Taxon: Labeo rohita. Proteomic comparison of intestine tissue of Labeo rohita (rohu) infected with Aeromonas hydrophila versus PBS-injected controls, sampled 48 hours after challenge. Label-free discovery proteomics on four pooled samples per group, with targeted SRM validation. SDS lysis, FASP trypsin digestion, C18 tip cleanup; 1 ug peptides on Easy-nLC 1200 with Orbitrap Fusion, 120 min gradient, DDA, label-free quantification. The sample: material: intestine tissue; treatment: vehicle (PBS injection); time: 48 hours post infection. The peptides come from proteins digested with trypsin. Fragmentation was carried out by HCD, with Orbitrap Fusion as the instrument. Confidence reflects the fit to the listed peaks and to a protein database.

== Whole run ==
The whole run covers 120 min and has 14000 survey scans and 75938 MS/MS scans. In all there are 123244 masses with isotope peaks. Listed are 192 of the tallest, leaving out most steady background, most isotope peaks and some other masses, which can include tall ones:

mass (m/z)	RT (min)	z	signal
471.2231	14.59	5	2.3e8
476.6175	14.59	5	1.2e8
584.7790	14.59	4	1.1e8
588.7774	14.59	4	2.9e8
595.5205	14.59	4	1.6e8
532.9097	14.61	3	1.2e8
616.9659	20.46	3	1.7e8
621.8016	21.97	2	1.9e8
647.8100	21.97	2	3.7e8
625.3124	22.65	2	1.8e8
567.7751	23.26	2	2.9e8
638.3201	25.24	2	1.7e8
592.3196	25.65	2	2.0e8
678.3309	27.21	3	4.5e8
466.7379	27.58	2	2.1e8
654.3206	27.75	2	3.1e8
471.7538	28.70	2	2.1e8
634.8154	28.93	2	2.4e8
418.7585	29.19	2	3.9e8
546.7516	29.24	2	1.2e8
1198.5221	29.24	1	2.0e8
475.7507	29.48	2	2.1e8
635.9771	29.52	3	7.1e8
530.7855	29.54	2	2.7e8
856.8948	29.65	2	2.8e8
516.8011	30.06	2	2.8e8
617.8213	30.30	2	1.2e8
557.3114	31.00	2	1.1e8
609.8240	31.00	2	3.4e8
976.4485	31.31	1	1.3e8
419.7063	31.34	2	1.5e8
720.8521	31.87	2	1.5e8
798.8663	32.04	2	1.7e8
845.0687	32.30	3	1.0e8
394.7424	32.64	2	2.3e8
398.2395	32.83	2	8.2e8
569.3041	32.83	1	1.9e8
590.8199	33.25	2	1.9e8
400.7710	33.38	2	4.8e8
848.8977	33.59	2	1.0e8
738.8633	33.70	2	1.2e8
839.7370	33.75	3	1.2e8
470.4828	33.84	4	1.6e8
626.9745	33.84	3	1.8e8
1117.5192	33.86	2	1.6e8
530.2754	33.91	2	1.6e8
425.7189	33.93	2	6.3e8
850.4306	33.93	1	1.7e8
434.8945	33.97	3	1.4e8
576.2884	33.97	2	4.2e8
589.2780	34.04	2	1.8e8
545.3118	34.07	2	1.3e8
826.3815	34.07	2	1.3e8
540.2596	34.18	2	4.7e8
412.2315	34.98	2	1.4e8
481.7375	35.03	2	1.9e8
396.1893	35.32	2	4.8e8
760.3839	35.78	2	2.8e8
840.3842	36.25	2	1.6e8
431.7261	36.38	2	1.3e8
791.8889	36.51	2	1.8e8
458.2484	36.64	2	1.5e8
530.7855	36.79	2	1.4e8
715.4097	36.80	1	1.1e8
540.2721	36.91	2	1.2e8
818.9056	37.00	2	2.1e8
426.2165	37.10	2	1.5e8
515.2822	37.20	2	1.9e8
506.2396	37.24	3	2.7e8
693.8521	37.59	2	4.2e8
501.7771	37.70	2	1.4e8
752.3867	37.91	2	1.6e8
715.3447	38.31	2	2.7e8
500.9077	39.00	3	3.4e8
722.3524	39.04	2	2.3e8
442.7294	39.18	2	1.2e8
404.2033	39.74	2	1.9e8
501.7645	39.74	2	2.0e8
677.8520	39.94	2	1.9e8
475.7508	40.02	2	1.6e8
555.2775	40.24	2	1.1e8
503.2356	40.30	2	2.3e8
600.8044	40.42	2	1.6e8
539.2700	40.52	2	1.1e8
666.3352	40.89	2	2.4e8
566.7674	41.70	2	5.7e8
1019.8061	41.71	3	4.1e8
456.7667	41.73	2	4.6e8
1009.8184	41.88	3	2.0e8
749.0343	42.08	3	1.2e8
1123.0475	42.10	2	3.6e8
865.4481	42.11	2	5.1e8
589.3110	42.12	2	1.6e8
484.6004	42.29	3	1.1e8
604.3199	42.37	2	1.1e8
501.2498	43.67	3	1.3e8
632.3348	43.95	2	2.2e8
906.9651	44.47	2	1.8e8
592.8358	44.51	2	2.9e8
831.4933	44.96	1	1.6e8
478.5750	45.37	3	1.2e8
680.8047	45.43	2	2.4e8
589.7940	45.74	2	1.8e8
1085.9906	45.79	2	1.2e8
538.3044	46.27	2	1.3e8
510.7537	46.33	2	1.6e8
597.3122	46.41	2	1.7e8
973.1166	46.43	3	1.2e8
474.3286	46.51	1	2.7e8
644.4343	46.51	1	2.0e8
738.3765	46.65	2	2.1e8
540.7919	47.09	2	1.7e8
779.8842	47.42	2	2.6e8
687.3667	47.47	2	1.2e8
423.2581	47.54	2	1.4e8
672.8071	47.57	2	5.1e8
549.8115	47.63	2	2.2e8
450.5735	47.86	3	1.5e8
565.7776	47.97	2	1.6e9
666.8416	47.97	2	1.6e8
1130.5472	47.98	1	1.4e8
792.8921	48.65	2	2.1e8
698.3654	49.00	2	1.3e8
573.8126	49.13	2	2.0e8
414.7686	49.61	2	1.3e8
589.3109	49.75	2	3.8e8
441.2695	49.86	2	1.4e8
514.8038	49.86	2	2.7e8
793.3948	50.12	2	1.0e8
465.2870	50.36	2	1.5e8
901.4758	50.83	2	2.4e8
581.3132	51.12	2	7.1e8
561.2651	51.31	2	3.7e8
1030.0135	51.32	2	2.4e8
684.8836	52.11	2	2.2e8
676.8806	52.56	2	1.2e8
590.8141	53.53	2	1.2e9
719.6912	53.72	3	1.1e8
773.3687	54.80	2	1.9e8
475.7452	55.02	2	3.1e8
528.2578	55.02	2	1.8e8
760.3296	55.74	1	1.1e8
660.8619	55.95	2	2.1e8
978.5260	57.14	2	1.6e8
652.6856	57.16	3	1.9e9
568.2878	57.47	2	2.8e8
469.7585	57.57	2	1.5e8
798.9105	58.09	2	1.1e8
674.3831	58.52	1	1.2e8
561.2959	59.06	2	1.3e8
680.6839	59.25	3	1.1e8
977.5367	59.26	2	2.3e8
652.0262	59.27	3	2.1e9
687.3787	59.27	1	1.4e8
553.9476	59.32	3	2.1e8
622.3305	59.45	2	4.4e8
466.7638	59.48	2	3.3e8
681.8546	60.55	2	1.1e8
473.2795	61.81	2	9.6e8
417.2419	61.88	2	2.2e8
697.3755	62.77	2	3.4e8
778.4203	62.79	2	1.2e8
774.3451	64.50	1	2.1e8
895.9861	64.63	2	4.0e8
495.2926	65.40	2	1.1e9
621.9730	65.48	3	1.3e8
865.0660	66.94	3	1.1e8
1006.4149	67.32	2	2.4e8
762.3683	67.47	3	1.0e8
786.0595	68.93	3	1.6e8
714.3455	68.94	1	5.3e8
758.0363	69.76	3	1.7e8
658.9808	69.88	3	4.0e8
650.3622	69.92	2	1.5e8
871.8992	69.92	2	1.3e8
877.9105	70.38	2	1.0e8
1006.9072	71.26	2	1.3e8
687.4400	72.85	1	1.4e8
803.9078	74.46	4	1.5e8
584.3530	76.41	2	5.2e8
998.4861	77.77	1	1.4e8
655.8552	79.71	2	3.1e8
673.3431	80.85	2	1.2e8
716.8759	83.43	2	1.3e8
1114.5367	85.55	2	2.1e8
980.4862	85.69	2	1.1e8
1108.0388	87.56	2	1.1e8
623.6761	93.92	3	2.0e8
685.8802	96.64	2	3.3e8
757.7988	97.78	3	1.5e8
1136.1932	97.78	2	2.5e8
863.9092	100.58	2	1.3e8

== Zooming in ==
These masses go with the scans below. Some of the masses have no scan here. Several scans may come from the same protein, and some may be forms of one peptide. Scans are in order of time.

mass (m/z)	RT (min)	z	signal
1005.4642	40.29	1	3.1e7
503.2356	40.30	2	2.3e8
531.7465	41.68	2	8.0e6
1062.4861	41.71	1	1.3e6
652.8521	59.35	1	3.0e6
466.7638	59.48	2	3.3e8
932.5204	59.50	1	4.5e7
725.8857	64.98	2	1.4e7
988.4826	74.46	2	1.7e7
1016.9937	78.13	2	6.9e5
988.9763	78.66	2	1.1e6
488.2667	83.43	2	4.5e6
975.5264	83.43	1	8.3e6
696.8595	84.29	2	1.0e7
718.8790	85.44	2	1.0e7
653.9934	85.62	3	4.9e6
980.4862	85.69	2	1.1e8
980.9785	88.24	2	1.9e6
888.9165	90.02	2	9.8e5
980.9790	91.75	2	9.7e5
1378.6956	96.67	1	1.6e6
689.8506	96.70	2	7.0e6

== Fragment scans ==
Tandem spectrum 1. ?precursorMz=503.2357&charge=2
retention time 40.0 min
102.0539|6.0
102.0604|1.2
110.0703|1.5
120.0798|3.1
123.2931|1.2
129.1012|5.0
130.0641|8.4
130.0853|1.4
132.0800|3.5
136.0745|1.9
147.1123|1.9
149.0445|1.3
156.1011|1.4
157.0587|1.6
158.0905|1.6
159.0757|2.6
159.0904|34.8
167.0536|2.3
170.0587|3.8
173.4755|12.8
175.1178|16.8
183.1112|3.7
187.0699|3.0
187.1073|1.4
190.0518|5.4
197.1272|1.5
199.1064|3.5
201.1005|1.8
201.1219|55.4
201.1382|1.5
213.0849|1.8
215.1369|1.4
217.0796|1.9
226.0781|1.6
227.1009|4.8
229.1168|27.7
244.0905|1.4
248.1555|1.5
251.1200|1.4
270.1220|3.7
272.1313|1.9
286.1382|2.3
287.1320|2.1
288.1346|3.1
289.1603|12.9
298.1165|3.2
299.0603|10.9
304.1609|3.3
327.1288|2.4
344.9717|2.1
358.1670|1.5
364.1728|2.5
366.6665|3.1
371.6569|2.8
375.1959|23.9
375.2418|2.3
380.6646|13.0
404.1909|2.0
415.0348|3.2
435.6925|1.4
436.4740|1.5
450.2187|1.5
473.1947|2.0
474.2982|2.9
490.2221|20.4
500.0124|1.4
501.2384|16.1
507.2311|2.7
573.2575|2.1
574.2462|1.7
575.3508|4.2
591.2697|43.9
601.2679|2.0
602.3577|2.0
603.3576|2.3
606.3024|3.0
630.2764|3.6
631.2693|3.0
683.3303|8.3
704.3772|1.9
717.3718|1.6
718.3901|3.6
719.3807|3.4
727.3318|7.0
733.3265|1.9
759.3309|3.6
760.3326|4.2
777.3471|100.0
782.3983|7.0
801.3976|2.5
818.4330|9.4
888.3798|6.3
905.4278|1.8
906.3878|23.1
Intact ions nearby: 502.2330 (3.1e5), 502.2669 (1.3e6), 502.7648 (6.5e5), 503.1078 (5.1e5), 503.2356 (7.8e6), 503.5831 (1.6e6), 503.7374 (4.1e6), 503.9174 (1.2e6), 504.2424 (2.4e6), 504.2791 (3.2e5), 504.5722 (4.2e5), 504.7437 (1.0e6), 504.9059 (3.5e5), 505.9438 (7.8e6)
Sequence: VEWTDAER
Match probability: 99%
Source protein: Hemoglobin subunit beta-like protein (ROHU_017594, A0A498MT06) (or a close relative)
Peak annotations: 175.1178 y1 +R | 304.1609 y2 +E | 375.1959 y3 +A | 490.2221 y4 +D | 591.2697 y5 +T | 777.3471 y6 +W | 906.3878 y7 +E | 229.1168 b2 +VE | 631.2693 b5 +WTD | 158.0905 y1-NH3 | 287.1320 y2-NH3 | 358.1670 y3-NH3 | 473.1947 y4-NH3 | 573.2575 y5-H2O | 574.2462 y5-NH3 | 759.3309 y6-H2O | 380.6646 y6-NH3++ | 888.3798 y7-H2O | 201.1219 a2 | 159.0757 int(DA-CO) | 187.0699 int(DA) | 217.0796 int(TD) | 270.1220 int(WT-H2O) | 288.1346 int(WT) | 102.0539 immonium E | 159.0904 immonium W

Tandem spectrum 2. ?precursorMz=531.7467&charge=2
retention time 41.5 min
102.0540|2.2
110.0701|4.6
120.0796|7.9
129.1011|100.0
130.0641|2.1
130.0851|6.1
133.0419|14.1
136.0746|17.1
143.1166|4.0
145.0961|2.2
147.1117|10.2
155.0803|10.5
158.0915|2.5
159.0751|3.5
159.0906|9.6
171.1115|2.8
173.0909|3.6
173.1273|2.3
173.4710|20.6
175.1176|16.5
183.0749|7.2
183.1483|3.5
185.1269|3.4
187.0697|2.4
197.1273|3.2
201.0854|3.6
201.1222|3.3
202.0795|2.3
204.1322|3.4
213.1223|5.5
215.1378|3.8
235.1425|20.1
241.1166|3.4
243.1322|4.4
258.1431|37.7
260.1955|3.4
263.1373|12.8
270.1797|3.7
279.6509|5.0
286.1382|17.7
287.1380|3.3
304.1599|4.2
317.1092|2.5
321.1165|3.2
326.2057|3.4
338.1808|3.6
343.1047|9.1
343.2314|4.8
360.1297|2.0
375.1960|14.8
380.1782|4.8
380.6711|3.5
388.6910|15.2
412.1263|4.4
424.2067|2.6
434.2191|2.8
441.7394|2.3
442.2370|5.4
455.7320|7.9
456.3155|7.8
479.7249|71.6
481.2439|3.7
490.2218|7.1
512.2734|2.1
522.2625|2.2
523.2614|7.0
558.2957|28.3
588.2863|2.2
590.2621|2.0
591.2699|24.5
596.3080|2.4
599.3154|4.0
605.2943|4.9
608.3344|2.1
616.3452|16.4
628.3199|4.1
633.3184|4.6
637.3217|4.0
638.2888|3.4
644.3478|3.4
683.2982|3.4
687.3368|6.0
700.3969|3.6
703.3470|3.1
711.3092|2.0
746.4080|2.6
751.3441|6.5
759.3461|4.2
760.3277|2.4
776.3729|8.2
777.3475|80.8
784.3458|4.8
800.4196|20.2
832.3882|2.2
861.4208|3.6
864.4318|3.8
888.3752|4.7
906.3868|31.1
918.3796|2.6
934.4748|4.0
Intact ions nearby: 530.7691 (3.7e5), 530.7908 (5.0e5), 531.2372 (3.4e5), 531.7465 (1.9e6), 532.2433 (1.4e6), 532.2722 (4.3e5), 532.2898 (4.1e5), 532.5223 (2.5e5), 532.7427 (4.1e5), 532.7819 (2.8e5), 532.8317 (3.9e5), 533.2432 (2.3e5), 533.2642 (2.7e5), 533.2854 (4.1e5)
Relative to scan 1, this peptide measures about 57.02 Da heavier. Recurring here: scan 1's y1, y2, y3, y4, y5, y6 and y7. Shifted by that mass: scan 1's b2 to 286.1382.
Sequence: [+57.0215]-VEWTDAER
Match probability: 85%
Source protein: Hemoglobin subunit beta-like protein (ROHU_017594, A0A498MT06) (or a close relative)
Peak annotations: 175.1176 y1 +R | 304.1599 y2 +E | 375.1960 y3 +A | 490.2218 y4 +D | 591.2699 y5 +T | 777.3475 y6 +W | 906.3868 y7 +E | 286.1382 b2 +[+57.0215]-VE | 888.3752 b7 | 158.0915 y1-NH3 | 760.3277 y6-NH3 | 129.1011 a1 | 258.1431 a2 | 159.0751 int(DA-CO) | 173.0909 int(AE-CO) | 183.0749 int(AE-H2O) | 187.0697 int(DA) | 201.0854 int(AE) | 102.0540 immonium E | 159.0906 immonium W

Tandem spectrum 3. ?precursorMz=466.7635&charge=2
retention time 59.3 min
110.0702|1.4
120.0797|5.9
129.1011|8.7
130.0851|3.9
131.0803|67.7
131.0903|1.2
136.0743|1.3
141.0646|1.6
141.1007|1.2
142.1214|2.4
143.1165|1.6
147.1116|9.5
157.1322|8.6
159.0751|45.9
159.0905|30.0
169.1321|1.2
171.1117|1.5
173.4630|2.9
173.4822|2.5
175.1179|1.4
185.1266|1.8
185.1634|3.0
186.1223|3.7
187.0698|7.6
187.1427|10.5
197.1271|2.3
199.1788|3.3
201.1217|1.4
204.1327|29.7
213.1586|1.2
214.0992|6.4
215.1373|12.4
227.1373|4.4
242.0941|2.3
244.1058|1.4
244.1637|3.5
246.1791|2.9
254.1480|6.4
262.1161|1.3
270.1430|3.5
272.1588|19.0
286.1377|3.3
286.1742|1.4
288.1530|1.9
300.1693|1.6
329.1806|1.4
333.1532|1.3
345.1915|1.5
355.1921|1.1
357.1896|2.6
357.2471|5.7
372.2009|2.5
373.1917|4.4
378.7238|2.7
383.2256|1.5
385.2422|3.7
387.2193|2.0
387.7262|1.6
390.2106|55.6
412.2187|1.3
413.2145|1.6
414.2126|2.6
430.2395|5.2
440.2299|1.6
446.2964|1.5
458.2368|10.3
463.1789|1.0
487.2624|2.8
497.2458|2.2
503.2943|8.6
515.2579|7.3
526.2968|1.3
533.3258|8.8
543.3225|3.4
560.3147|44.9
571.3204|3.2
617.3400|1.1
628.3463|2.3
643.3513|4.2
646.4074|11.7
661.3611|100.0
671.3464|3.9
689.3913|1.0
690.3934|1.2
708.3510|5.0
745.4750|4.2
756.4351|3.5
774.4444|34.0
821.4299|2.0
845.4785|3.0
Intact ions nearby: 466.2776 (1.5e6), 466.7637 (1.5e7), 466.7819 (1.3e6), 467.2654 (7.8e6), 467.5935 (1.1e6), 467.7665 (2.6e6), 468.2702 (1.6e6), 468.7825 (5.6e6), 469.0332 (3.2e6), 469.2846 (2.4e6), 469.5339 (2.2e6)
Sequence: SAITGLWGK
Match probability: 99%
Source protein: Hemoglobin subunit beta-like protein (ROHU_017594, A0A498MT06) (or a close relative)
Peak annotations: 147.1116 y1 +K | 204.1327 y2 +G | 390.2106 y3 +W | 503.2943 y4 +L | 560.3147 y5 +G | 661.3611 y6 +T | 774.4444 y7 +I | 387.7262 y7++ | 845.4785 y8 +A | 159.0751 b2 +SA | 272.1588 b3 +I | 129.1011 y1-H2O | 130.0851 y1-NH3 | 186.1223 y2-H2O | 372.2009 y3-H2O | 643.3513 y6-H2O | 756.4351 y7-H2O | 378.7238 y7-H2O++ | 141.0646 b2-H2O | 254.1480 b3-H2O | 355.1921 b4-H2O | 412.2187 b5-H2O | 131.0803 a2 | 244.1637 a3 | 143.1165 int(GL-CO) | 157.1322 int(AI-CO) | 171.1117 int(GL) | 185.1266 int(AI) | 187.1427 int(IT-CO) | 197.1271 int(IT-H2O) | 215.1373 int(IT) | 244.1058 int(WG) | 286.1742 int(AIT) | 300.1693 int(LW) | 357.1896 int(GLW) | 385.2422 int(ITGL) | 414.2126 int(GLWG) | 458.2368 int(TGLW) | 159.0905 immonium W | 131.0903 y1-NH3 M+1
Looks chimeric with: DAVISSLVK, charge 2, m/z 466.28; its peaks: 187.0698 b2 | 246.1791 y2 | 286.1377 b3 | 446.2964 y4 | 533.3258 y5 | 646.4074 y6 | 745.4750 y7

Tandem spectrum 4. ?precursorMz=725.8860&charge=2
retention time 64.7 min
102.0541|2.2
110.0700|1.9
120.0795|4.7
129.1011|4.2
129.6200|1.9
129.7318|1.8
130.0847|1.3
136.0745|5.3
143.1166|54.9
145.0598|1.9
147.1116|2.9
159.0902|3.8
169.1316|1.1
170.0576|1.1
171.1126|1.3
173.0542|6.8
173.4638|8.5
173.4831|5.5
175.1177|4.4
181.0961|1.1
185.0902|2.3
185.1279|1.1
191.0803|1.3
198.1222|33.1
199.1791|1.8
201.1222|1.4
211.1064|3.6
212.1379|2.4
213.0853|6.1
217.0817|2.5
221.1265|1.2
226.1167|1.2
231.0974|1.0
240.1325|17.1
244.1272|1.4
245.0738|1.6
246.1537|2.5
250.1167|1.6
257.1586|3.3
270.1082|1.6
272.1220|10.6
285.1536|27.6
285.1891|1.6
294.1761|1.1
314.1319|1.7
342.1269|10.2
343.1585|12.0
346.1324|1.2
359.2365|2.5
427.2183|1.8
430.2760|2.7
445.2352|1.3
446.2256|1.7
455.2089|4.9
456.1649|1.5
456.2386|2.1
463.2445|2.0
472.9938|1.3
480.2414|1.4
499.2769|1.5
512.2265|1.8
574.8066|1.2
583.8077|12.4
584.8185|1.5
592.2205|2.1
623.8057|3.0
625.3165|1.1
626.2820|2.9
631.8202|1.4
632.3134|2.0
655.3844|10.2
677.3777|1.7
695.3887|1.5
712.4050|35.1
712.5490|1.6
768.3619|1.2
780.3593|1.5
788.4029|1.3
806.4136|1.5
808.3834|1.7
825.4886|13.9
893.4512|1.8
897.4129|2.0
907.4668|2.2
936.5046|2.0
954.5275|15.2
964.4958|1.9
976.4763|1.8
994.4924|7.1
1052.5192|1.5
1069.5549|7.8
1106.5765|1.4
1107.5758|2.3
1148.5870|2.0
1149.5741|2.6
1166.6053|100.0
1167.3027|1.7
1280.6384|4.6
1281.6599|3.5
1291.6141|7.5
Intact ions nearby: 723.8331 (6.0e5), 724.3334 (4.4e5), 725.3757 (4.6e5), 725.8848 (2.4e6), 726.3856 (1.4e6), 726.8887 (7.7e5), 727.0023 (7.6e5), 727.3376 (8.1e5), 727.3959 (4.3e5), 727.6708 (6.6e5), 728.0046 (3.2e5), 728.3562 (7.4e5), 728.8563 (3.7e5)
Sequence: [+57.0215]-LNPDELGPQALAR
Match probability: 85%
Source protein: Hemoglobin subunit beta-like protein (ROHU_017594, A0A498MT06) (or a close relative)
Peak annotations: 175.1177 y1 +R | 246.1537 y2 +A | 359.2365 y3 +L | 430.2760 y4 +A | 655.3844 y6 +PQ | 712.4050 y7 +G | 825.4886 y8 +L | 954.5275 y9 +E | 1069.5549 y10 +D | 1166.6053 y11 +P | 583.8077 y11++ | 1280.6384 y12 +N | 171.1126 b1 +[+57.0215]-L | 285.1536 b2 +N | 626.2820 b5 +PDE | 695.3887 y7-NH3 | 936.5046 y9-H2O | 1052.5192 y10-NH3 | 1148.5870 y11-H2O | 1149.5741 y11-NH3 | 574.8066 y11-H2O++ | 631.8202 y12-H2O++ | 632.3134 y12-NH3++ | 143.1166 a1 | 257.1586 a2 | 185.0902 int(PD-CO) | 185.1279 int(AL) | 198.1222 int(PQ-CO) | 213.0853 int(PD) | 217.0817 int(DE-CO) | 226.1167 int(PQ) | 245.0738 int(DE) | 342.1269 int(PDE) | 455.2089 int(PDEL) | 102.0541 immonium E

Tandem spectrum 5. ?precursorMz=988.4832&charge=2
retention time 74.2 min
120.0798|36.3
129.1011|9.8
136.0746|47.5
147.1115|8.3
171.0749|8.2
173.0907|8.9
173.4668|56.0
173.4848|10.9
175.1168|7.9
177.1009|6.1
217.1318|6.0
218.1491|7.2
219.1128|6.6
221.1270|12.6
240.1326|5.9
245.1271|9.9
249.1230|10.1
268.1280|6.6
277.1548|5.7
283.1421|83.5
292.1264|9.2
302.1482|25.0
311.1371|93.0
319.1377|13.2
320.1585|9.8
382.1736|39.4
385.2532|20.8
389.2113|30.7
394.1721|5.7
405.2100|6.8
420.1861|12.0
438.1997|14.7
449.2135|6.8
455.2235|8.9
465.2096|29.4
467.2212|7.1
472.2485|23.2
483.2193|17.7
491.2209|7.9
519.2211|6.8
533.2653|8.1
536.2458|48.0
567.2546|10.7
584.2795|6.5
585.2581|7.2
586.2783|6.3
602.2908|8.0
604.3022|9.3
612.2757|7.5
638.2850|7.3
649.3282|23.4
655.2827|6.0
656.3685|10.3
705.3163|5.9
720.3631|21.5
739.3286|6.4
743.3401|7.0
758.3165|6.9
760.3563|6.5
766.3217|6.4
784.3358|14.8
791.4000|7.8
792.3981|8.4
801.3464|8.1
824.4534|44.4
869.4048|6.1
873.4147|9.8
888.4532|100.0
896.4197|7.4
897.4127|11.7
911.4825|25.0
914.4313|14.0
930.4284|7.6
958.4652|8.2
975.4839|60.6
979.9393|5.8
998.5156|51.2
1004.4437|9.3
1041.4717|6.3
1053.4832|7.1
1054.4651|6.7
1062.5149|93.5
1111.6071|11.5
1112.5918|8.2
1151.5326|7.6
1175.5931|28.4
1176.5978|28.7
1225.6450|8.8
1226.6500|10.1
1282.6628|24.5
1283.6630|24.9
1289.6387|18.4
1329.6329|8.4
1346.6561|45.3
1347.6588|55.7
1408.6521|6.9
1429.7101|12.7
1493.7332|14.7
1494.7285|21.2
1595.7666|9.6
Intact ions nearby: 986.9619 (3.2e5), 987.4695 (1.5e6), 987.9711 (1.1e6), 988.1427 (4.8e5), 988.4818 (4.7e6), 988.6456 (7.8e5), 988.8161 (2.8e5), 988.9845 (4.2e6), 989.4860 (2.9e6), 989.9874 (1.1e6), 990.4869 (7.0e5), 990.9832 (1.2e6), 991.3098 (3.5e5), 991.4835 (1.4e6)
Sequence: YFATFGNLSSPAAIM[+15.9949]GNAK
Match probability: 99%
Source protein: Hemoglobin subunit beta-like protein (ROHU_017594, A0A498MT06) (or a close relative)
Peak annotations: 147.1115 y1 +K | 218.1491 y2 +A | 389.2113 y4 +GN | 536.2458 y5 +M[+15.9949] | 649.3282 y6 +I | 720.3631 y7 +A | 791.4000 y8 +A | 888.4532 y9 +P | 975.4839 y10 +S | 1062.5149 y11 +S | 1175.5931 y12 +L | 1289.6387 y13 +N | 1346.6561 y14 +G | 1493.7332 y15 +F | 311.1371 b2 +YF | 382.1736 b3 +A | 483.2193 b4 +T | 801.3464 b7 +FGN | 914.4313 b8 +L | 129.1011 y1-H2O | 472.2485 y5-CH4SO | 519.2211 y5-NH3 | 656.3685 y7-CH4SO | 824.4534 y9-CH4SO | 911.4825 y10-CH4SO | 958.4652 y10-NH3 | 998.5156 y11-CH4SO | 1111.6071 y12-CH4SO | 1225.6450 y13-CH4SO | 1282.6628 y14-CH4SO | 1329.6329 y14-NH3 | 465.2096 b4-H2O | 612.2757 b5-H2O | 896.4197 b8-H2O | 897.4127 b8-NH3 | 283.1421 a2 | 455.2235 a4 | 173.0907 int(AT) | 219.1128 int(FA) | 221.1270 int(TF-CO) | 240.1326 int(PAA) | 249.1230 int(TF) | 302.1482 int(FAT-H2O) | 319.1377 int(FGN) | 320.1585 int(FAT) | 420.1861 int(TFGN) | 467.2212 int(FATF) | 120.0798 immonium F | 136.0746 immonium Y | 1176.5978 y12 M+1 | 1226.6500 y13-CH4SO M+1 | 1283.6630 y14-CH4SO M+1 | 1347.6588 y14 M+1 | 1494.7285 y15 M+1

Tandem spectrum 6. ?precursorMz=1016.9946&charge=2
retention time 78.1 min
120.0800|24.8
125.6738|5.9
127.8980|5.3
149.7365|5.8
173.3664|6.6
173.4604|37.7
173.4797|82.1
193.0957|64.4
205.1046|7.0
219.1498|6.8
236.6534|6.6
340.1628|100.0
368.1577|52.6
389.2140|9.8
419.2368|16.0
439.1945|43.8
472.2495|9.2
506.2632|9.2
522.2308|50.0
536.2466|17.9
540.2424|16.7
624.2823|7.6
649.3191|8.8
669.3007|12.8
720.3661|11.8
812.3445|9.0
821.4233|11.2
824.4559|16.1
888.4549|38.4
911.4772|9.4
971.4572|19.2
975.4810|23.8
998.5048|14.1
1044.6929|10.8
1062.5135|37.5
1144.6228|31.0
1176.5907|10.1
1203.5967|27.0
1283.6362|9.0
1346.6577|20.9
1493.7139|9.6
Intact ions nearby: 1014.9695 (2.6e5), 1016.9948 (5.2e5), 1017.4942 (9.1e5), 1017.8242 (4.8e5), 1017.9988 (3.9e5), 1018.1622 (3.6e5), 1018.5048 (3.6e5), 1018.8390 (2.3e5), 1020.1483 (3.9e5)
Against scan 5, the neutral mass is about 57.02 Da heavier. The peaks in common include scan 5's y4, y5, y7, y9, y10, y11 and y14. Moved by the same mass: scan 5's b2 to 368.1577, b3 to 439.1945, b4 to 540.2424, b8 to 971.4572.
Sequence: [+57.0215]-YFATFGNLSSPAAIM[+15.9949]GNAK
Match probability: 75%
Source protein: Hemoglobin subunit beta-like protein (ROHU_017594, A0A498MT06) (or a close relative), if the peptide is right
Peak annotations: 389.2140 y4 | 536.2466 y5 +M[+15.9949] | 720.3661 y7 +AI | 888.4549 y9 +PA | 975.4810 y10 +S | 1062.5135 y11 +S | 1346.6577 y14 +GNL | 368.1577 b2 +[+57.0215]-YF | 439.1945 b3 +A | 540.2424 b4 +T | 971.4572 b8 | 472.2495 y5-CH4SO | 824.4559 y9-CH4SO | 522.2308 b4-H2O | 669.3007 b5-H2O | 193.0957 a1 | 340.1628 a2 | 120.0800 immonium F

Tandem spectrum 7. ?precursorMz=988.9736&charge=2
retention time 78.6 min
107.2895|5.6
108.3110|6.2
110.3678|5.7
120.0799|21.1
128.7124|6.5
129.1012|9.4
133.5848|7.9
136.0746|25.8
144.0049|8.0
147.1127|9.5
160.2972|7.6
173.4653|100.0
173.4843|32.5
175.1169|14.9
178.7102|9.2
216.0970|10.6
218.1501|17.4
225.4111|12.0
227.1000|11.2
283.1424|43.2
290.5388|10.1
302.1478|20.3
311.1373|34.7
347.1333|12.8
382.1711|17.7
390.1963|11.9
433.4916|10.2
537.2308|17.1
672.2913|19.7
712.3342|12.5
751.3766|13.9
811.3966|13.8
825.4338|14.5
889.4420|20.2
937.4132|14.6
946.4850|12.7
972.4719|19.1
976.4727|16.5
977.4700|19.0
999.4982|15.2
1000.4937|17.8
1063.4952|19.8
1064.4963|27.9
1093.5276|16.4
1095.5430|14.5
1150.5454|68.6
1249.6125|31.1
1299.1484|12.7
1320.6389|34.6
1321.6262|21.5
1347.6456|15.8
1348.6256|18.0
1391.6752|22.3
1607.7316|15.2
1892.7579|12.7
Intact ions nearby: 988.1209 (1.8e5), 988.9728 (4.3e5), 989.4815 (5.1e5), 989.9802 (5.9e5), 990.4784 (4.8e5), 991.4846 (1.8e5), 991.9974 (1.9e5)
Compared with scan 5, this peptide measures about 0.98 Da heavier. Recurring here: scan 5's b2, b3, y1 and y2. Shifted by that mass: that scan's y4 to 390.1963, y5 to 537.2308, y9 to 889.4420, y10 to 976.4727, y11 to 1063.4952.
Sequence: YFATFGNLSSPAAIM[+15.9949]GN[+0.9840]AK
Match probability: 95%
Source protein: Hemoglobin subunit beta-like protein (ROHU_017594, A0A498MT06) (or a close relative)
Peak annotations: 147.1127 y1 +K | 218.1501 y2 +A | 390.1963 y4 +GN[+0.9840] | 537.2308 y5 +M[+15.9949] | 889.4420 y9 | 976.4727 y10 +S | 1063.4952 y11 +S | 1347.6456 y14 +GNL | 311.1373 b2 +YF | 382.1711 b3 +A | 129.1012 y1-H2O | 283.1424 a2 | 120.0799 immonium F | 136.0746 immonium Y | 977.4700 y10 M+1

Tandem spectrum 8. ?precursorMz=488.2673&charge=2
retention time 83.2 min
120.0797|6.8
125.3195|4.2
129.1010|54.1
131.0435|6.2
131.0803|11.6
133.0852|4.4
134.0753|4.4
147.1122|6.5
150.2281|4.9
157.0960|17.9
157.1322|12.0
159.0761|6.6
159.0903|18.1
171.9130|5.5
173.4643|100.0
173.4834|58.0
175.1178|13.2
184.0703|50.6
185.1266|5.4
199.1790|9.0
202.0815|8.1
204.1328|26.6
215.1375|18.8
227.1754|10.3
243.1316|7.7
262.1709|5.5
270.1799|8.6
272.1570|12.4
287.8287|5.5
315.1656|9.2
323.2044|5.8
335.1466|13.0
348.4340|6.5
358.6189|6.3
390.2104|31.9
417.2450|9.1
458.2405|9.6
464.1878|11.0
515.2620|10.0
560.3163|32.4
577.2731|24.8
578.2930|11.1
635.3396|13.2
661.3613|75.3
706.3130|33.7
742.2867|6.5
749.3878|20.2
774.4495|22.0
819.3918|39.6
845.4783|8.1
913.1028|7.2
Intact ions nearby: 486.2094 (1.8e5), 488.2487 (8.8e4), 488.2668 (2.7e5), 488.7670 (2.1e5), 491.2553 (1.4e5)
Compared with scan 3, this peptide measures about 43.01 Da heavier. The peaks in common include scan 3's y1, y2, y3, y5, y6, y7 and y8. Moved by the same mass: scan 3's b2 to 202.0815, b3 to 315.1656.
Sequence: [+43.0058]-SAITGLWGK
Match probability: 90%
Source protein: Hemoglobin subunit beta-like protein (ROHU_017594, A0A498MT06) (or a close relative)
Peak annotations: 147.1122 y1 +K | 204.1328 y2 +G | 390.2104 y3 +W | 560.3163 y5 +GL | 661.3613 y6 +T | 774.4495 y7 +I | 845.4783 y8 +A | 131.0435 b1 +[+43.0058]-S | 202.0815 b2 +A | 315.1656 b3 +I | 129.1010 y1-H2O | 184.0703 b2-H2O | 272.1570 int(ITG) | 458.2405 int(TGLW) | 159.0903 immonium W

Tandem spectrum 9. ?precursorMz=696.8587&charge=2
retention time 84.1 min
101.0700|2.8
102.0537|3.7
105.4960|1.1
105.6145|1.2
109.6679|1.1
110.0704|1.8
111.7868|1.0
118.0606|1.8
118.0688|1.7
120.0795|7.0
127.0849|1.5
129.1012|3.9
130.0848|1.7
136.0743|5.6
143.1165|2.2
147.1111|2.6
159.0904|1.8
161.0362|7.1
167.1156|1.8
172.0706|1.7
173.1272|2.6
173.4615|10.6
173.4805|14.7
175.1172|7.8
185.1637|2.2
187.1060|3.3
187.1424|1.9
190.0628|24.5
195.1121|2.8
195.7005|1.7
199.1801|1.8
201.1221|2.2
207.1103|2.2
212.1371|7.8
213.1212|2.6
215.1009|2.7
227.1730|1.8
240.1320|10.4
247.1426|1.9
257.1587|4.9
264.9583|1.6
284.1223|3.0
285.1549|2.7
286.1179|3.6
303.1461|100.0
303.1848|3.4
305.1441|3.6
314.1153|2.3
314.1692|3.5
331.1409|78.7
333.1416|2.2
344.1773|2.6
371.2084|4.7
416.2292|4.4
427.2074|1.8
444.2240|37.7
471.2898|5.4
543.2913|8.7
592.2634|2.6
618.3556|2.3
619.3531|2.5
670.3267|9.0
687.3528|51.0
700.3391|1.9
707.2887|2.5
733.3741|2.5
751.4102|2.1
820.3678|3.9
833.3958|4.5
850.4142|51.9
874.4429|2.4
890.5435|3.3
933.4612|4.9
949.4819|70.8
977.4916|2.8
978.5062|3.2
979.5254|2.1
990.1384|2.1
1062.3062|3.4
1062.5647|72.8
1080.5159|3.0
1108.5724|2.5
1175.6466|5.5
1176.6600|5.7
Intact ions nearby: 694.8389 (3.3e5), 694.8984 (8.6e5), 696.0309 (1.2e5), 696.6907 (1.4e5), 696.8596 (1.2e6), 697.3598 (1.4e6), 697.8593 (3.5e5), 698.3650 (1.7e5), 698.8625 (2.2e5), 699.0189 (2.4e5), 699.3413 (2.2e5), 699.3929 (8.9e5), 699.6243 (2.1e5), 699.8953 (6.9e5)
Sequence: [+57.0215]-C[+57.0215]LIVYPWTQR
Match probability: 75%
Source protein: Hemoglobin subunit beta-like protein (ROHU_017594, A0A498MT06) (or a close relative), if the peptide is right
Peak annotations: 175.1172 y1 +R | 687.3528 y5 | 344.1773 y5++ | 850.4142 y6 +Y | 949.4819 y7 +V | 1062.5647 y8 +I | 1175.6466 y9 +L | 331.1409 b2 +[+57.0215]-C[+57.0215]L | 444.2240 b3 +I | 543.2913 b4 +V | 670.3267 y5-NH3 | 190.0628 a1 | 303.1461 a2 | 416.2292 a3 | 199.1801 int(LI-CO) | 227.1730 int(LI) | 101.0700 immonium Q | 136.0743 immonium Y | 159.0904 immonium W | 1176.6600 y9 M+1

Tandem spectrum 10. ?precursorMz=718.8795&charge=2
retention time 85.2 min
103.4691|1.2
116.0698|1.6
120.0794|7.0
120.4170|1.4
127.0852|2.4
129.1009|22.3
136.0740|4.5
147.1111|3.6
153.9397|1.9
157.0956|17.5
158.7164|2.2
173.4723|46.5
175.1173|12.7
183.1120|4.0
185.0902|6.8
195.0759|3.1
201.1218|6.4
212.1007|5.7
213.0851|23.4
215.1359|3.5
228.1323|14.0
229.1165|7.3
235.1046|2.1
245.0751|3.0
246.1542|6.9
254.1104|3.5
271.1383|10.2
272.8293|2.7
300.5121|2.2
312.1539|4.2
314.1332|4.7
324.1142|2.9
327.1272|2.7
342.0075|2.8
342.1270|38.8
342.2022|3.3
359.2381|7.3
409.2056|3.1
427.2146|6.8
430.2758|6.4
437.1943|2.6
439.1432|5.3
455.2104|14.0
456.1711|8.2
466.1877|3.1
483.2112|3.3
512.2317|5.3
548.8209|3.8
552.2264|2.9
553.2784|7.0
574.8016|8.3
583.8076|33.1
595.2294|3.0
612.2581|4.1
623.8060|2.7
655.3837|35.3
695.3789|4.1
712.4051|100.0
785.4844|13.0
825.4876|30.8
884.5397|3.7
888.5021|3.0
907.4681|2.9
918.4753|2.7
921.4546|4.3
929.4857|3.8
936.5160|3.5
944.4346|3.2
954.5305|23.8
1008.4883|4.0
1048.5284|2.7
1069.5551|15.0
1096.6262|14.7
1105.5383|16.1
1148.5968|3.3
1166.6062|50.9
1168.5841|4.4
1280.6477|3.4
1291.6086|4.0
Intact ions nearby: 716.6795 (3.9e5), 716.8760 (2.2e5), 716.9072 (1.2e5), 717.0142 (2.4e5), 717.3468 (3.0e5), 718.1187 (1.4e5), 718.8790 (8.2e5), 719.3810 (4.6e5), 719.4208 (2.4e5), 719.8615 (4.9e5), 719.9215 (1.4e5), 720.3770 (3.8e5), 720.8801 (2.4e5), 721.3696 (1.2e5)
Relative to scan 4, the neutral mass is about 14.01 Da lighter. Shared peaks include that scan's y6, y7, y8, y9, y10, y11, y11++ and y12. Shifted by that mass: that scan's b1 to 157.0956, b2 to 271.1383, b5 to 612.2581.
Sequence: [+43.0058]-LNPDELGPQALAR
Match probability: 80%
Source protein: Hemoglobin subunit beta-like protein (ROHU_017594, A0A498MT06) (or a close relative), if the peptide is right
Peak annotations: 175.1173 y1 +R | 246.1542 y2 +A | 359.2381 y3 +L | 430.2758 y4 +A | 655.3837 y6 +PQ | 712.4051 y7 +G | 825.4876 y8 +L | 954.5305 y9 +E | 1069.5551 y10 +D | 1166.6062 y11 +P | 583.8076 y11++ | 1280.6477 y12 +N | 157.0956 b1 +[+43.0058]-L | 271.1383 b2 +N | 483.2112 b4 +PD | 612.2581 b5 +E | 695.3789 y7-NH3 | 936.5160 y9-H2O | 1148.5968 y11-H2O | 574.8016 y11-H2O++ | 254.1104 b2-NH3 | 466.1877 b4-NH3 | 595.2294 b5-NH3 | 129.1009 a1 | 185.0902 int(PD-CO) | 212.1007 int(NP) | 213.0851 int(PD) | 245.0751 int(DE) | 324.1142 int(PDE-H2O) | 327.1272 int(NPD) | 342.1270 int(PDE) | 455.2104 int(PDEL) | 456.1711 int(NPDE) | 512.2317 int(PDELG)

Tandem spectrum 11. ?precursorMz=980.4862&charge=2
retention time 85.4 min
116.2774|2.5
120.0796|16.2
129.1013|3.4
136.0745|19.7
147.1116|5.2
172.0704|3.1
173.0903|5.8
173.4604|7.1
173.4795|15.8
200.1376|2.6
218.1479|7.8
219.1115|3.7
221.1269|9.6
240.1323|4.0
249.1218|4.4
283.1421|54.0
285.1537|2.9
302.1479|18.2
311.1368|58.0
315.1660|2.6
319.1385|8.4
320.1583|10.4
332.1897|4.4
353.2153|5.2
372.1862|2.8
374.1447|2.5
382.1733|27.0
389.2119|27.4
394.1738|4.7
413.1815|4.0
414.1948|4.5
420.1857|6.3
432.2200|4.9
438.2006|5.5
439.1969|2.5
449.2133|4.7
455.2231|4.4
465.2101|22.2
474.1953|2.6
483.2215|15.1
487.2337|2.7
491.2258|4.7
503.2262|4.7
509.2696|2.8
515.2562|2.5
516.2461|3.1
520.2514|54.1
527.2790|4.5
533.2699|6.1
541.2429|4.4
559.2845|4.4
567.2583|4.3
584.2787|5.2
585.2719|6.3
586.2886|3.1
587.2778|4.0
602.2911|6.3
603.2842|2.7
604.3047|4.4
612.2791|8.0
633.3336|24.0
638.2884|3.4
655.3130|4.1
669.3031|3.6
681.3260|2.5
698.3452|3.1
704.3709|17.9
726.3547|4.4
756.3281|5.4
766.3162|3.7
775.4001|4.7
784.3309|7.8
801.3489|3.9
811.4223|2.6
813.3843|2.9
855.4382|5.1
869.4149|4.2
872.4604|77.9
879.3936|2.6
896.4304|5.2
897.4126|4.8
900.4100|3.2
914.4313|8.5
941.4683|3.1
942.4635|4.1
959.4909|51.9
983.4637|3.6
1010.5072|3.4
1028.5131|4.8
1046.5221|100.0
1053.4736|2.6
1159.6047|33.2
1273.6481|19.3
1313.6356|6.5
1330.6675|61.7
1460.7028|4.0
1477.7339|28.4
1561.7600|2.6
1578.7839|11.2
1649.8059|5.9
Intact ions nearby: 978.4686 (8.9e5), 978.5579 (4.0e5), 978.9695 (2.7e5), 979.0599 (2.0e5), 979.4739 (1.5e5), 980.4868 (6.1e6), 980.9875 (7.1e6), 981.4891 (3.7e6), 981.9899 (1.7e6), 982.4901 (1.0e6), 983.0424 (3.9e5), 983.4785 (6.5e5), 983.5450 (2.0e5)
Compared with scan 5, the neutral mass is about 15.99 Da lighter. Recurring here: scan 5's b2, b3, b4, b7, b8, y1, y2 and y4. Shifted by that mass: that scan's y5 to 520.2514, y6 to 633.3336, y7 to 704.3709, y8 to 775.4001, y9 to 872.4604.
Sequence: YFATFGNLSSPAAIMGNAK
Match probability: 99%
Source protein: Hemoglobin subunit beta-like protein (ROHU_017594, A0A498MT06) (or a close relative)
Peak annotations: 147.1116 y1 +K | 218.1479 y2 +A | 332.1897 y3 +N | 389.2119 y4 +G | 520.2514 y5 +M | 633.3336 y6 +I | 704.3709 y7 +A | 775.4001 y8 +A | 872.4604 y9 +P | 959.4909 y10 +S | 1046.5221 y11 +S | 1159.6047 y12 +L | 1273.6481 y13 +N | 1330.6675 y14 +G | 1477.7339 y15 +F | 1578.7839 y16 +T | 1649.8059 y17 +A | 311.1368 b2 +YF | 382.1733 b3 +A | 483.2215 b4 +T | 801.3489 b7 +FGN | 914.4313 b8 +L | 129.1013 y1-H2O | 200.1376 y2-H2O | 315.1660 y3-NH3 | 372.1862 y4-NH3 | 503.2262 y5-NH3 | 855.4382 y9-NH3 | 942.4635 y10-NH3 | 1028.5131 y11-H2O | 515.2562 y11-NH3++ | 1313.6356 y14-NH3 | 1460.7028 y15-NH3 | 1561.7600 y16-NH3 | 465.2101 b4-H2O | 612.2791 b5-H2O | 669.3031 b6-H2O | 784.3309 b7-NH3 | 896.4304 b8-H2O | 897.4126 b8-NH3 | 983.4637 b9-H2O | 283.1421 a2 | 455.2231 a4 | 172.0704 int(GN) | 173.0903 int(AT) | 219.1115 int(FA) | 221.1269 int(TF-CO) | 240.1323 int(PAA) | 249.1218 int(TF) | 285.1537 int(GNL) | 302.1479 int(FAT-H2O) | 319.1385 int(FGN) | 320.1583 int(FAT) | 353.2153 int(PAAI) | 374.1447 int(MGNA) | 420.1857 int(TFGN) | 432.2200 int(FGNL) | 120.0796 immonium F | 136.0745 immonium Y

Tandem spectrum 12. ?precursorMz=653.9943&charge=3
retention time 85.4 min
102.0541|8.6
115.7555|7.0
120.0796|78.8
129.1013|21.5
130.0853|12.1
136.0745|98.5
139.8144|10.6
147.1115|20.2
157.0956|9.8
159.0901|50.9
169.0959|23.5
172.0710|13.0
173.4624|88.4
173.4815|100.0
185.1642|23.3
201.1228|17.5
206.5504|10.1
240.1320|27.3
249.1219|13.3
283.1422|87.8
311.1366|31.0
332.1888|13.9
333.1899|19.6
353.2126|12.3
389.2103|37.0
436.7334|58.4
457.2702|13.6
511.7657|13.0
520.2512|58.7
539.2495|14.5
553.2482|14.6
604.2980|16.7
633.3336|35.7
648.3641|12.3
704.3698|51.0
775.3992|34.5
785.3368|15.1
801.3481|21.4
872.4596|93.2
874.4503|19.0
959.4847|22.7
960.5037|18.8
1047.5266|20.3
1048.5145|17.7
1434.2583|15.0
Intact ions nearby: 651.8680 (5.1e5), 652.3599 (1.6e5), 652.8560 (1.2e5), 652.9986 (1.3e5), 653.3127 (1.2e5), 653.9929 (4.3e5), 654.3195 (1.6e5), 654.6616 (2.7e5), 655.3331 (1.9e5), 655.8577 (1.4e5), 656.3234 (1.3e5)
Same neutral mass as scan 11, at another charge and at about the same time. Shared peaks include that scan's y3, y4, y5, y6, y7, y8, y9 and y10.
Sequence: YFATFGNLSSPAAIMGNAK
Match probability: 99%
Source protein: Hemoglobin subunit beta-like protein (ROHU_017594, A0A498MT06) (or a close relative)
Peak annotations: 147.1115 y1 +K | 332.1888 y3 +NA | 389.2103 y4 +G | 520.2512 y5 +M | 633.3336 y6 +I | 704.3698 y7 +A | 775.3992 y8 +A | 872.4596 y9 +P | 436.7334 y9++ | 959.4847 y10 +S | 311.1366 b2 +YF | 801.3481 b7 | 129.1013 y1-H2O | 130.0853 y1-NH3 | 201.1228 y2-NH3 | 283.1422 a2 | 169.0959 int(PA) | 172.0710 int(GN) | 240.1320 int(PAA) | 249.1219 int(TF) | 353.2126 int(PAAI) | 120.0796 immonium F | 136.0745 immonium Y

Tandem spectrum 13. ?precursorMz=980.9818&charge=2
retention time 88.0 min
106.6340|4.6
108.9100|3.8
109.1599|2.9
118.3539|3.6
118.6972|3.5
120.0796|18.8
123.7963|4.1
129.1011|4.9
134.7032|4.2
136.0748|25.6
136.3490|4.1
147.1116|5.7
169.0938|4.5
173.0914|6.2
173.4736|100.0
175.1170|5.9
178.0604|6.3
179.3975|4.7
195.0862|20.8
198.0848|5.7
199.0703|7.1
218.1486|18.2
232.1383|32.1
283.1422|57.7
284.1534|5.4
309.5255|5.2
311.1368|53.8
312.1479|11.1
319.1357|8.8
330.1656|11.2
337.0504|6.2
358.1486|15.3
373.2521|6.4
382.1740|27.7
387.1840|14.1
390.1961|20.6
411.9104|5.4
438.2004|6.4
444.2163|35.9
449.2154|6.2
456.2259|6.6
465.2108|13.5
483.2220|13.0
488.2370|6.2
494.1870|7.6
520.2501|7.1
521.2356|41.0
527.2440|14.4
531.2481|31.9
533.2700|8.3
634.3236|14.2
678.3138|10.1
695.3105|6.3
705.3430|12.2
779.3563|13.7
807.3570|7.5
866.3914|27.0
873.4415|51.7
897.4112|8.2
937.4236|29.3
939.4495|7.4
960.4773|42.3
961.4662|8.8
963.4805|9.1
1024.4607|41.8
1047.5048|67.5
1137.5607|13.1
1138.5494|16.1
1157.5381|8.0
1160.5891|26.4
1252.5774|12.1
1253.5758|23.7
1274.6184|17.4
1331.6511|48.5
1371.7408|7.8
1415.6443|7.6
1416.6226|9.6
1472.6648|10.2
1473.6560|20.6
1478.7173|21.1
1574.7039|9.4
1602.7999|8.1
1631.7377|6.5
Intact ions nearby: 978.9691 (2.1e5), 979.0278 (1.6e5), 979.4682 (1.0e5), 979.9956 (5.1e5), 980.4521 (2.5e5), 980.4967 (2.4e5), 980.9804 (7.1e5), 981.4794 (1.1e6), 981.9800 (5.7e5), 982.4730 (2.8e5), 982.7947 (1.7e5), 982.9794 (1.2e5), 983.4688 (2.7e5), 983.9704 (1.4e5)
Compared with scan 12, this peptide measures about 0.99 Da heavier. Shared peaks include scan 12's b2 and y1. Shifted by that mass: scan 12's y4 to 390.1961, y5 to 521.2356, y6 to 634.3236, y9 to 873.4415, y10 to 960.4773.
Sequence: YFATFGNLSSPAAIMGN[+0.9840]AK
Match probability: 98%
Source protein: Hemoglobin subunit beta-like protein (ROHU_017594, A0A498MT06) (or a close relative)
Peak annotations: 147.1116 y1 +K | 218.1486 y2 +A | 390.1961 y4 +GN[+0.9840] | 521.2356 y5 +M | 634.3236 y6 +I | 873.4415 y9 +PAA | 960.4773 y10 +S | 1047.5048 y11 +S | 1160.5891 y12 +L | 1274.6184 y13 +N | 1331.6511 y14 +G | 1478.7173 y15 +F | 311.1368 b2 +YF | 382.1740 b3 +A | 483.2220 b4 +T | 129.1011 y1-H2O | 465.2108 b4-H2O | 897.4112 b8-NH3 | 283.1422 a2 | 173.0914 int(AT) | 319.1357 int(FGN) | 120.0796 immonium F | 136.0748 immonium Y

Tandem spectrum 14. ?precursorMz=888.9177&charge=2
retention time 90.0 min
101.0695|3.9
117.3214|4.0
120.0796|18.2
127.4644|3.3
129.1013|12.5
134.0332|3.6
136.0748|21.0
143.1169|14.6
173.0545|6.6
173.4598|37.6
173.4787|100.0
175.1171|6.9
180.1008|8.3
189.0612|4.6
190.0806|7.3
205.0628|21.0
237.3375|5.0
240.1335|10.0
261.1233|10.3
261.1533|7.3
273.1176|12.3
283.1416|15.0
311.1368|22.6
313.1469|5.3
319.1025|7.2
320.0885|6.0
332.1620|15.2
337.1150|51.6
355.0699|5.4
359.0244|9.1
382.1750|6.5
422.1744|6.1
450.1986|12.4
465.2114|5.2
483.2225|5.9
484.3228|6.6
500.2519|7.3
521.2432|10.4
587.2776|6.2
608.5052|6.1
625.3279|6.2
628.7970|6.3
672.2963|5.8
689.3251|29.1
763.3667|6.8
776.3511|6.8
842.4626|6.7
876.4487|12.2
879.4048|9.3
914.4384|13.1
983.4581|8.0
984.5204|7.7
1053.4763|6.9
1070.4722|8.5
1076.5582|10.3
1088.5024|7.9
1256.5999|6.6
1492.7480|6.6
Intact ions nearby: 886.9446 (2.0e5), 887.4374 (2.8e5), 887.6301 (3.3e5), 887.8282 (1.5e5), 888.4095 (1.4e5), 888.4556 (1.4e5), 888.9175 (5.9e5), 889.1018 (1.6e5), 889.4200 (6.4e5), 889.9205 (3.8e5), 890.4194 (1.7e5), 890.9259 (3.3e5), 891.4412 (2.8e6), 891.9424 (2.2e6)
Compared with scan 5, the neutral mass is about 199.13 Da lighter. Recurring here: scan 5's b2, b3, b4 and b8. Shifted by that mass: that scan's y4 to 190.0806 (y2 here), y5 to 337.1150 (y3 here), y6 to 450.1986 (y4 here), y7 to 521.2432 (y5 here), y9 to 689.3251 (y7 here).
Sequence: YFATFGNLSSPAAIM[+15.9949]GN
Match probability: 99%
Source protein: Hemoglobin subunit beta-like protein (ROHU_017594, A0A498MT06) (or a close relative)
Peak annotations: 190.0806 y2 +GN | 337.1150 y3 +M[+15.9949] | 450.1986 y4 +I | 521.2432 y5 +A | 689.3251 y7 +PA | 776.3511 y8 +S | 311.1368 b2 +YF | 382.1750 b3 +A | 483.2225 b4 +T | 914.4384 b8 | 1088.5024 b10 +SS | 1256.5999 b12 +PA | 173.0545 y2-NH3 | 273.1176 y3-CH4SO | 320.0885 y3-NH3 | 625.3279 y7-CH4SO | 672.2963 y7-NH3 | 465.2114 b4-H2O | 983.4581 b9-H2O | 283.1416 a2 | 240.1335 int(PAA) | 332.1620 int(AIM[+15.9949]) | 500.2519 int(PAAIM[+15.9949]) | 120.0796 immonium F | 136.0748 immonium Y

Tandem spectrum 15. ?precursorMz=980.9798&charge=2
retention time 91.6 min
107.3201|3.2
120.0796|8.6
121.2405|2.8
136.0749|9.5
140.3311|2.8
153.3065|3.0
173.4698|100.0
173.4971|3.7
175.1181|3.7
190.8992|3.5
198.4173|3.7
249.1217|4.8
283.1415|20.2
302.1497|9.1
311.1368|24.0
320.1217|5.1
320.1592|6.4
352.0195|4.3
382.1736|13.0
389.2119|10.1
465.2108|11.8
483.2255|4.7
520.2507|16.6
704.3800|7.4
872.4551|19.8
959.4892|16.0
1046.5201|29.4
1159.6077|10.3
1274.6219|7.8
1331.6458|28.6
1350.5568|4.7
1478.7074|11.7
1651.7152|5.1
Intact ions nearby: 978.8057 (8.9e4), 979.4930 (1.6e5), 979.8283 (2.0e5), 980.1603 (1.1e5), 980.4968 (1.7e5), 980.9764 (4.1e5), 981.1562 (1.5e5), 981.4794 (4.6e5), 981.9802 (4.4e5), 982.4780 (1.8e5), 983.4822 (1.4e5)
Same precursor as scan 13, but 4 min later. A modification may sit on another residue here, which would move the fragments between the two sites. Recurring here: that scan's b2, b3, b4, y13, y14 and y15.
Sequence: YFATFGN[+0.9840]LSSPAAIMGNAK
Match probability: 99%
Source protein: Hemoglobin subunit beta-like protein (ROHU_017594, A0A498MT06) (or a close relative)
Peak annotations: 389.2119 y4 | 520.2507 y5 +M | 704.3800 y7 +AI | 872.4551 y9 +PA | 959.4892 y10 +S | 1046.5201 y11 +S | 1159.6077 y12 +L | 1274.6219 y13 +N[+0.9840] | 1331.6458 y14 +G | 1478.7074 y15 +F | 311.1368 b2 +YF | 382.1736 b3 +A | 483.2255 b4 +T | 465.2108 b4-H2O | 283.1415 a2 | 249.1217 int(TF) | 302.1497 int(IMG) | 320.1217 int(FGN[+0.9840]) | 320.1592 int(FAT) | 120.0796 immonium F | 136.0749 immonium Y

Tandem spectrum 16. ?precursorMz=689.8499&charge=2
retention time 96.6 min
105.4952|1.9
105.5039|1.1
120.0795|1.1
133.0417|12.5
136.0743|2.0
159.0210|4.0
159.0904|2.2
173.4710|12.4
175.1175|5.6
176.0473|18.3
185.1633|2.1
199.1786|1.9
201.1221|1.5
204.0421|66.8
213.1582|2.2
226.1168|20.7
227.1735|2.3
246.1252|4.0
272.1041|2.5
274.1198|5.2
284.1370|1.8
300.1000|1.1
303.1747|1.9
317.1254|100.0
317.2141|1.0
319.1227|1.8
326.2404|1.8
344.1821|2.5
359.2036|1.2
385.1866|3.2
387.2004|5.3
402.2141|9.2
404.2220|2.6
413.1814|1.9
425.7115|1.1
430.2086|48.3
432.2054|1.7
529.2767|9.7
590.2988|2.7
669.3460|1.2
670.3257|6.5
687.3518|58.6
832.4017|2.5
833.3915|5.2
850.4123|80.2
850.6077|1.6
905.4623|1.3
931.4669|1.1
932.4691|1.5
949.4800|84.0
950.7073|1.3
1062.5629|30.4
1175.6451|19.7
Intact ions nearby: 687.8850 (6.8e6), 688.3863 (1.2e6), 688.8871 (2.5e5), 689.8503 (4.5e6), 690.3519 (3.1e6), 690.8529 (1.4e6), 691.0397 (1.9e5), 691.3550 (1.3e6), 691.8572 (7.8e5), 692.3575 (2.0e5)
Sequence: [+43.0058]-C[+57.0215]LIVYPWTQR
Match probability: 90%
Source protein: Hemoglobin subunit beta-like protein (ROHU_017594, A0A498MT06) (or a close relative)
Peak annotations: 175.1175 y1 +R | 303.1747 y2 +Q | 404.2220 y3 +T | 590.2988 y4 +W | 687.3518 y5 +P | 344.1821 y5++ | 850.4123 y6 +Y | 425.7115 y6++ | 949.4800 y7 +V | 1062.5629 y8 +I | 1175.6451 y9 +L | 204.0421 b1 +[+43.0058]-C[+57.0215] | 317.1254 b2 +L | 430.2086 b3 +I | 529.2767 b4 +V | 669.3460 y5-H2O | 670.3257 y5-NH3 | 832.4017 y6-H2O | 833.3915 y6-NH3 | 931.4669 y7-H2O | 176.0473 a1 | 402.2141 a3 | 185.1633 int(IV-CO) | 199.1786 int(LI-CO) | 213.1582 int(IV) | 227.1735 int(LI) | 284.1370 int(PW) | 326.2404 int(LIV) | 385.1866 int(PWT) | 133.0417 immonium C(cam) | 136.0743 immonium Y | 159.0904 immonium W

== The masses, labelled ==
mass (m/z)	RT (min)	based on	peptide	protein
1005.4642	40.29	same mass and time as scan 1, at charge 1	VEWTDAER	Hemoglobin subunit beta-like protein (A0A498MT06) (or a close relative)
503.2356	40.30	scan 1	VEWTDAER	Hemoglobin subunit beta-like protein (A0A498MT06) (or a close relative)
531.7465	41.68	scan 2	[+57.0215]-VEWTDAER	Hemoglobin subunit beta-like protein (A0A498MT06) (or a close relative)
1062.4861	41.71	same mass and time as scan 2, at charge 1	[+57.0215]-VEWTDAER	Hemoglobin subunit beta-like protein (A0A498MT06) (or a close relative)
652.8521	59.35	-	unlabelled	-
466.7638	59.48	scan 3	SAITGLWGK	Hemoglobin subunit beta-like protein (A0A498MT06) (or a close relative)
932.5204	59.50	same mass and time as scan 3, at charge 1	SAITGLWGK	Hemoglobin subunit beta-like protein (A0A498MT06) (or a close relative)
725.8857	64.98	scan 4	[+57.0215]-LNPDELGPQALAR	Hemoglobin subunit beta-like protein (A0A498MT06) (or a close relative)
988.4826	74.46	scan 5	YFATFGNLSSPAAIM[+15.9949]GNAK	Hemoglobin subunit beta-like protein (A0A498MT06) (or a close relative)
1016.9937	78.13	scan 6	[+57.0215]-YFATFGNLSSPAAIM[+15.9949]GNAK (uncertain)	Hemoglobin subunit beta-like protein (A0A498MT06) (or a close relative), if the peptide is right
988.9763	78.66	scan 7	YFATFGNLSSPAAIM[+15.9949]GN[+0.9840]AK	Hemoglobin subunit beta-like protein (A0A498MT06) (or a close relative)
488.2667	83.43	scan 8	[+43.0058]-SAITGLWGK	Hemoglobin subunit beta-like protein (A0A498MT06) (or a close relative)
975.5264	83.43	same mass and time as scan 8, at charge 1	[+43.0058]-SAITGLWGK	Hemoglobin subunit beta-like protein (A0A498MT06) (or a close relative)
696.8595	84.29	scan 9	[+57.0215]-C[+57.0215]LIVYPWTQR (uncertain)	Hemoglobin subunit beta-like protein (A0A498MT06) (or a close relative), if the peptide is right
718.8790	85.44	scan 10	[+43.0058]-LNPDELGPQALAR (uncertain)	Hemoglobin subunit beta-like protein (A0A498MT06) (or a close relative), if the peptide is right
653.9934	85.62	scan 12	YFATFGNLSSPAAIMGNAK	Hemoglobin subunit beta-like protein (A0A498MT06) (or a close relative)
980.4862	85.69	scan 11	YFATFGNLSSPAAIMGNAK	Hemoglobin subunit beta-like protein (A0A498MT06) (or a close relative)
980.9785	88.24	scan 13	YFATFGNLSSPAAIMGN[+0.9840]AK	Hemoglobin subunit beta-like protein (A0A498MT06) (or a close relative)
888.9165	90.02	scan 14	YFATFGNLSSPAAIM[+15.9949]GN	Hemoglobin subunit beta-like protein (A0A498MT06) (or a close relative)
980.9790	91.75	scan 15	YFATFGN[+0.9840]LSSPAAIMGNAK	Hemoglobin subunit beta-like protein (A0A498MT06) (or a close relative)
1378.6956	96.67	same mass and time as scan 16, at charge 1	[+43.0058]-C[+57.0215]LIVYPWTQR	Hemoglobin subunit beta-like protein (A0A498MT06) (or a close relative)
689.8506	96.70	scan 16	[+43.0058]-C[+57.0215]LIVYPWTQR	Hemoglobin subunit beta-like protein (A0A498MT06) (or a close relative)

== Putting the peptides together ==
- Scans 1, 2, 3, 4, 5, 7, 8, 11, 12, 13, 14, 15 and 16: 6 peptides of Hemoglobin subunit beta-like protein (ROHU_017594, A0A498MT06). These scans cover residues 2-60 of its 148 residues. Scans 6, 9 and 10 may belong here too.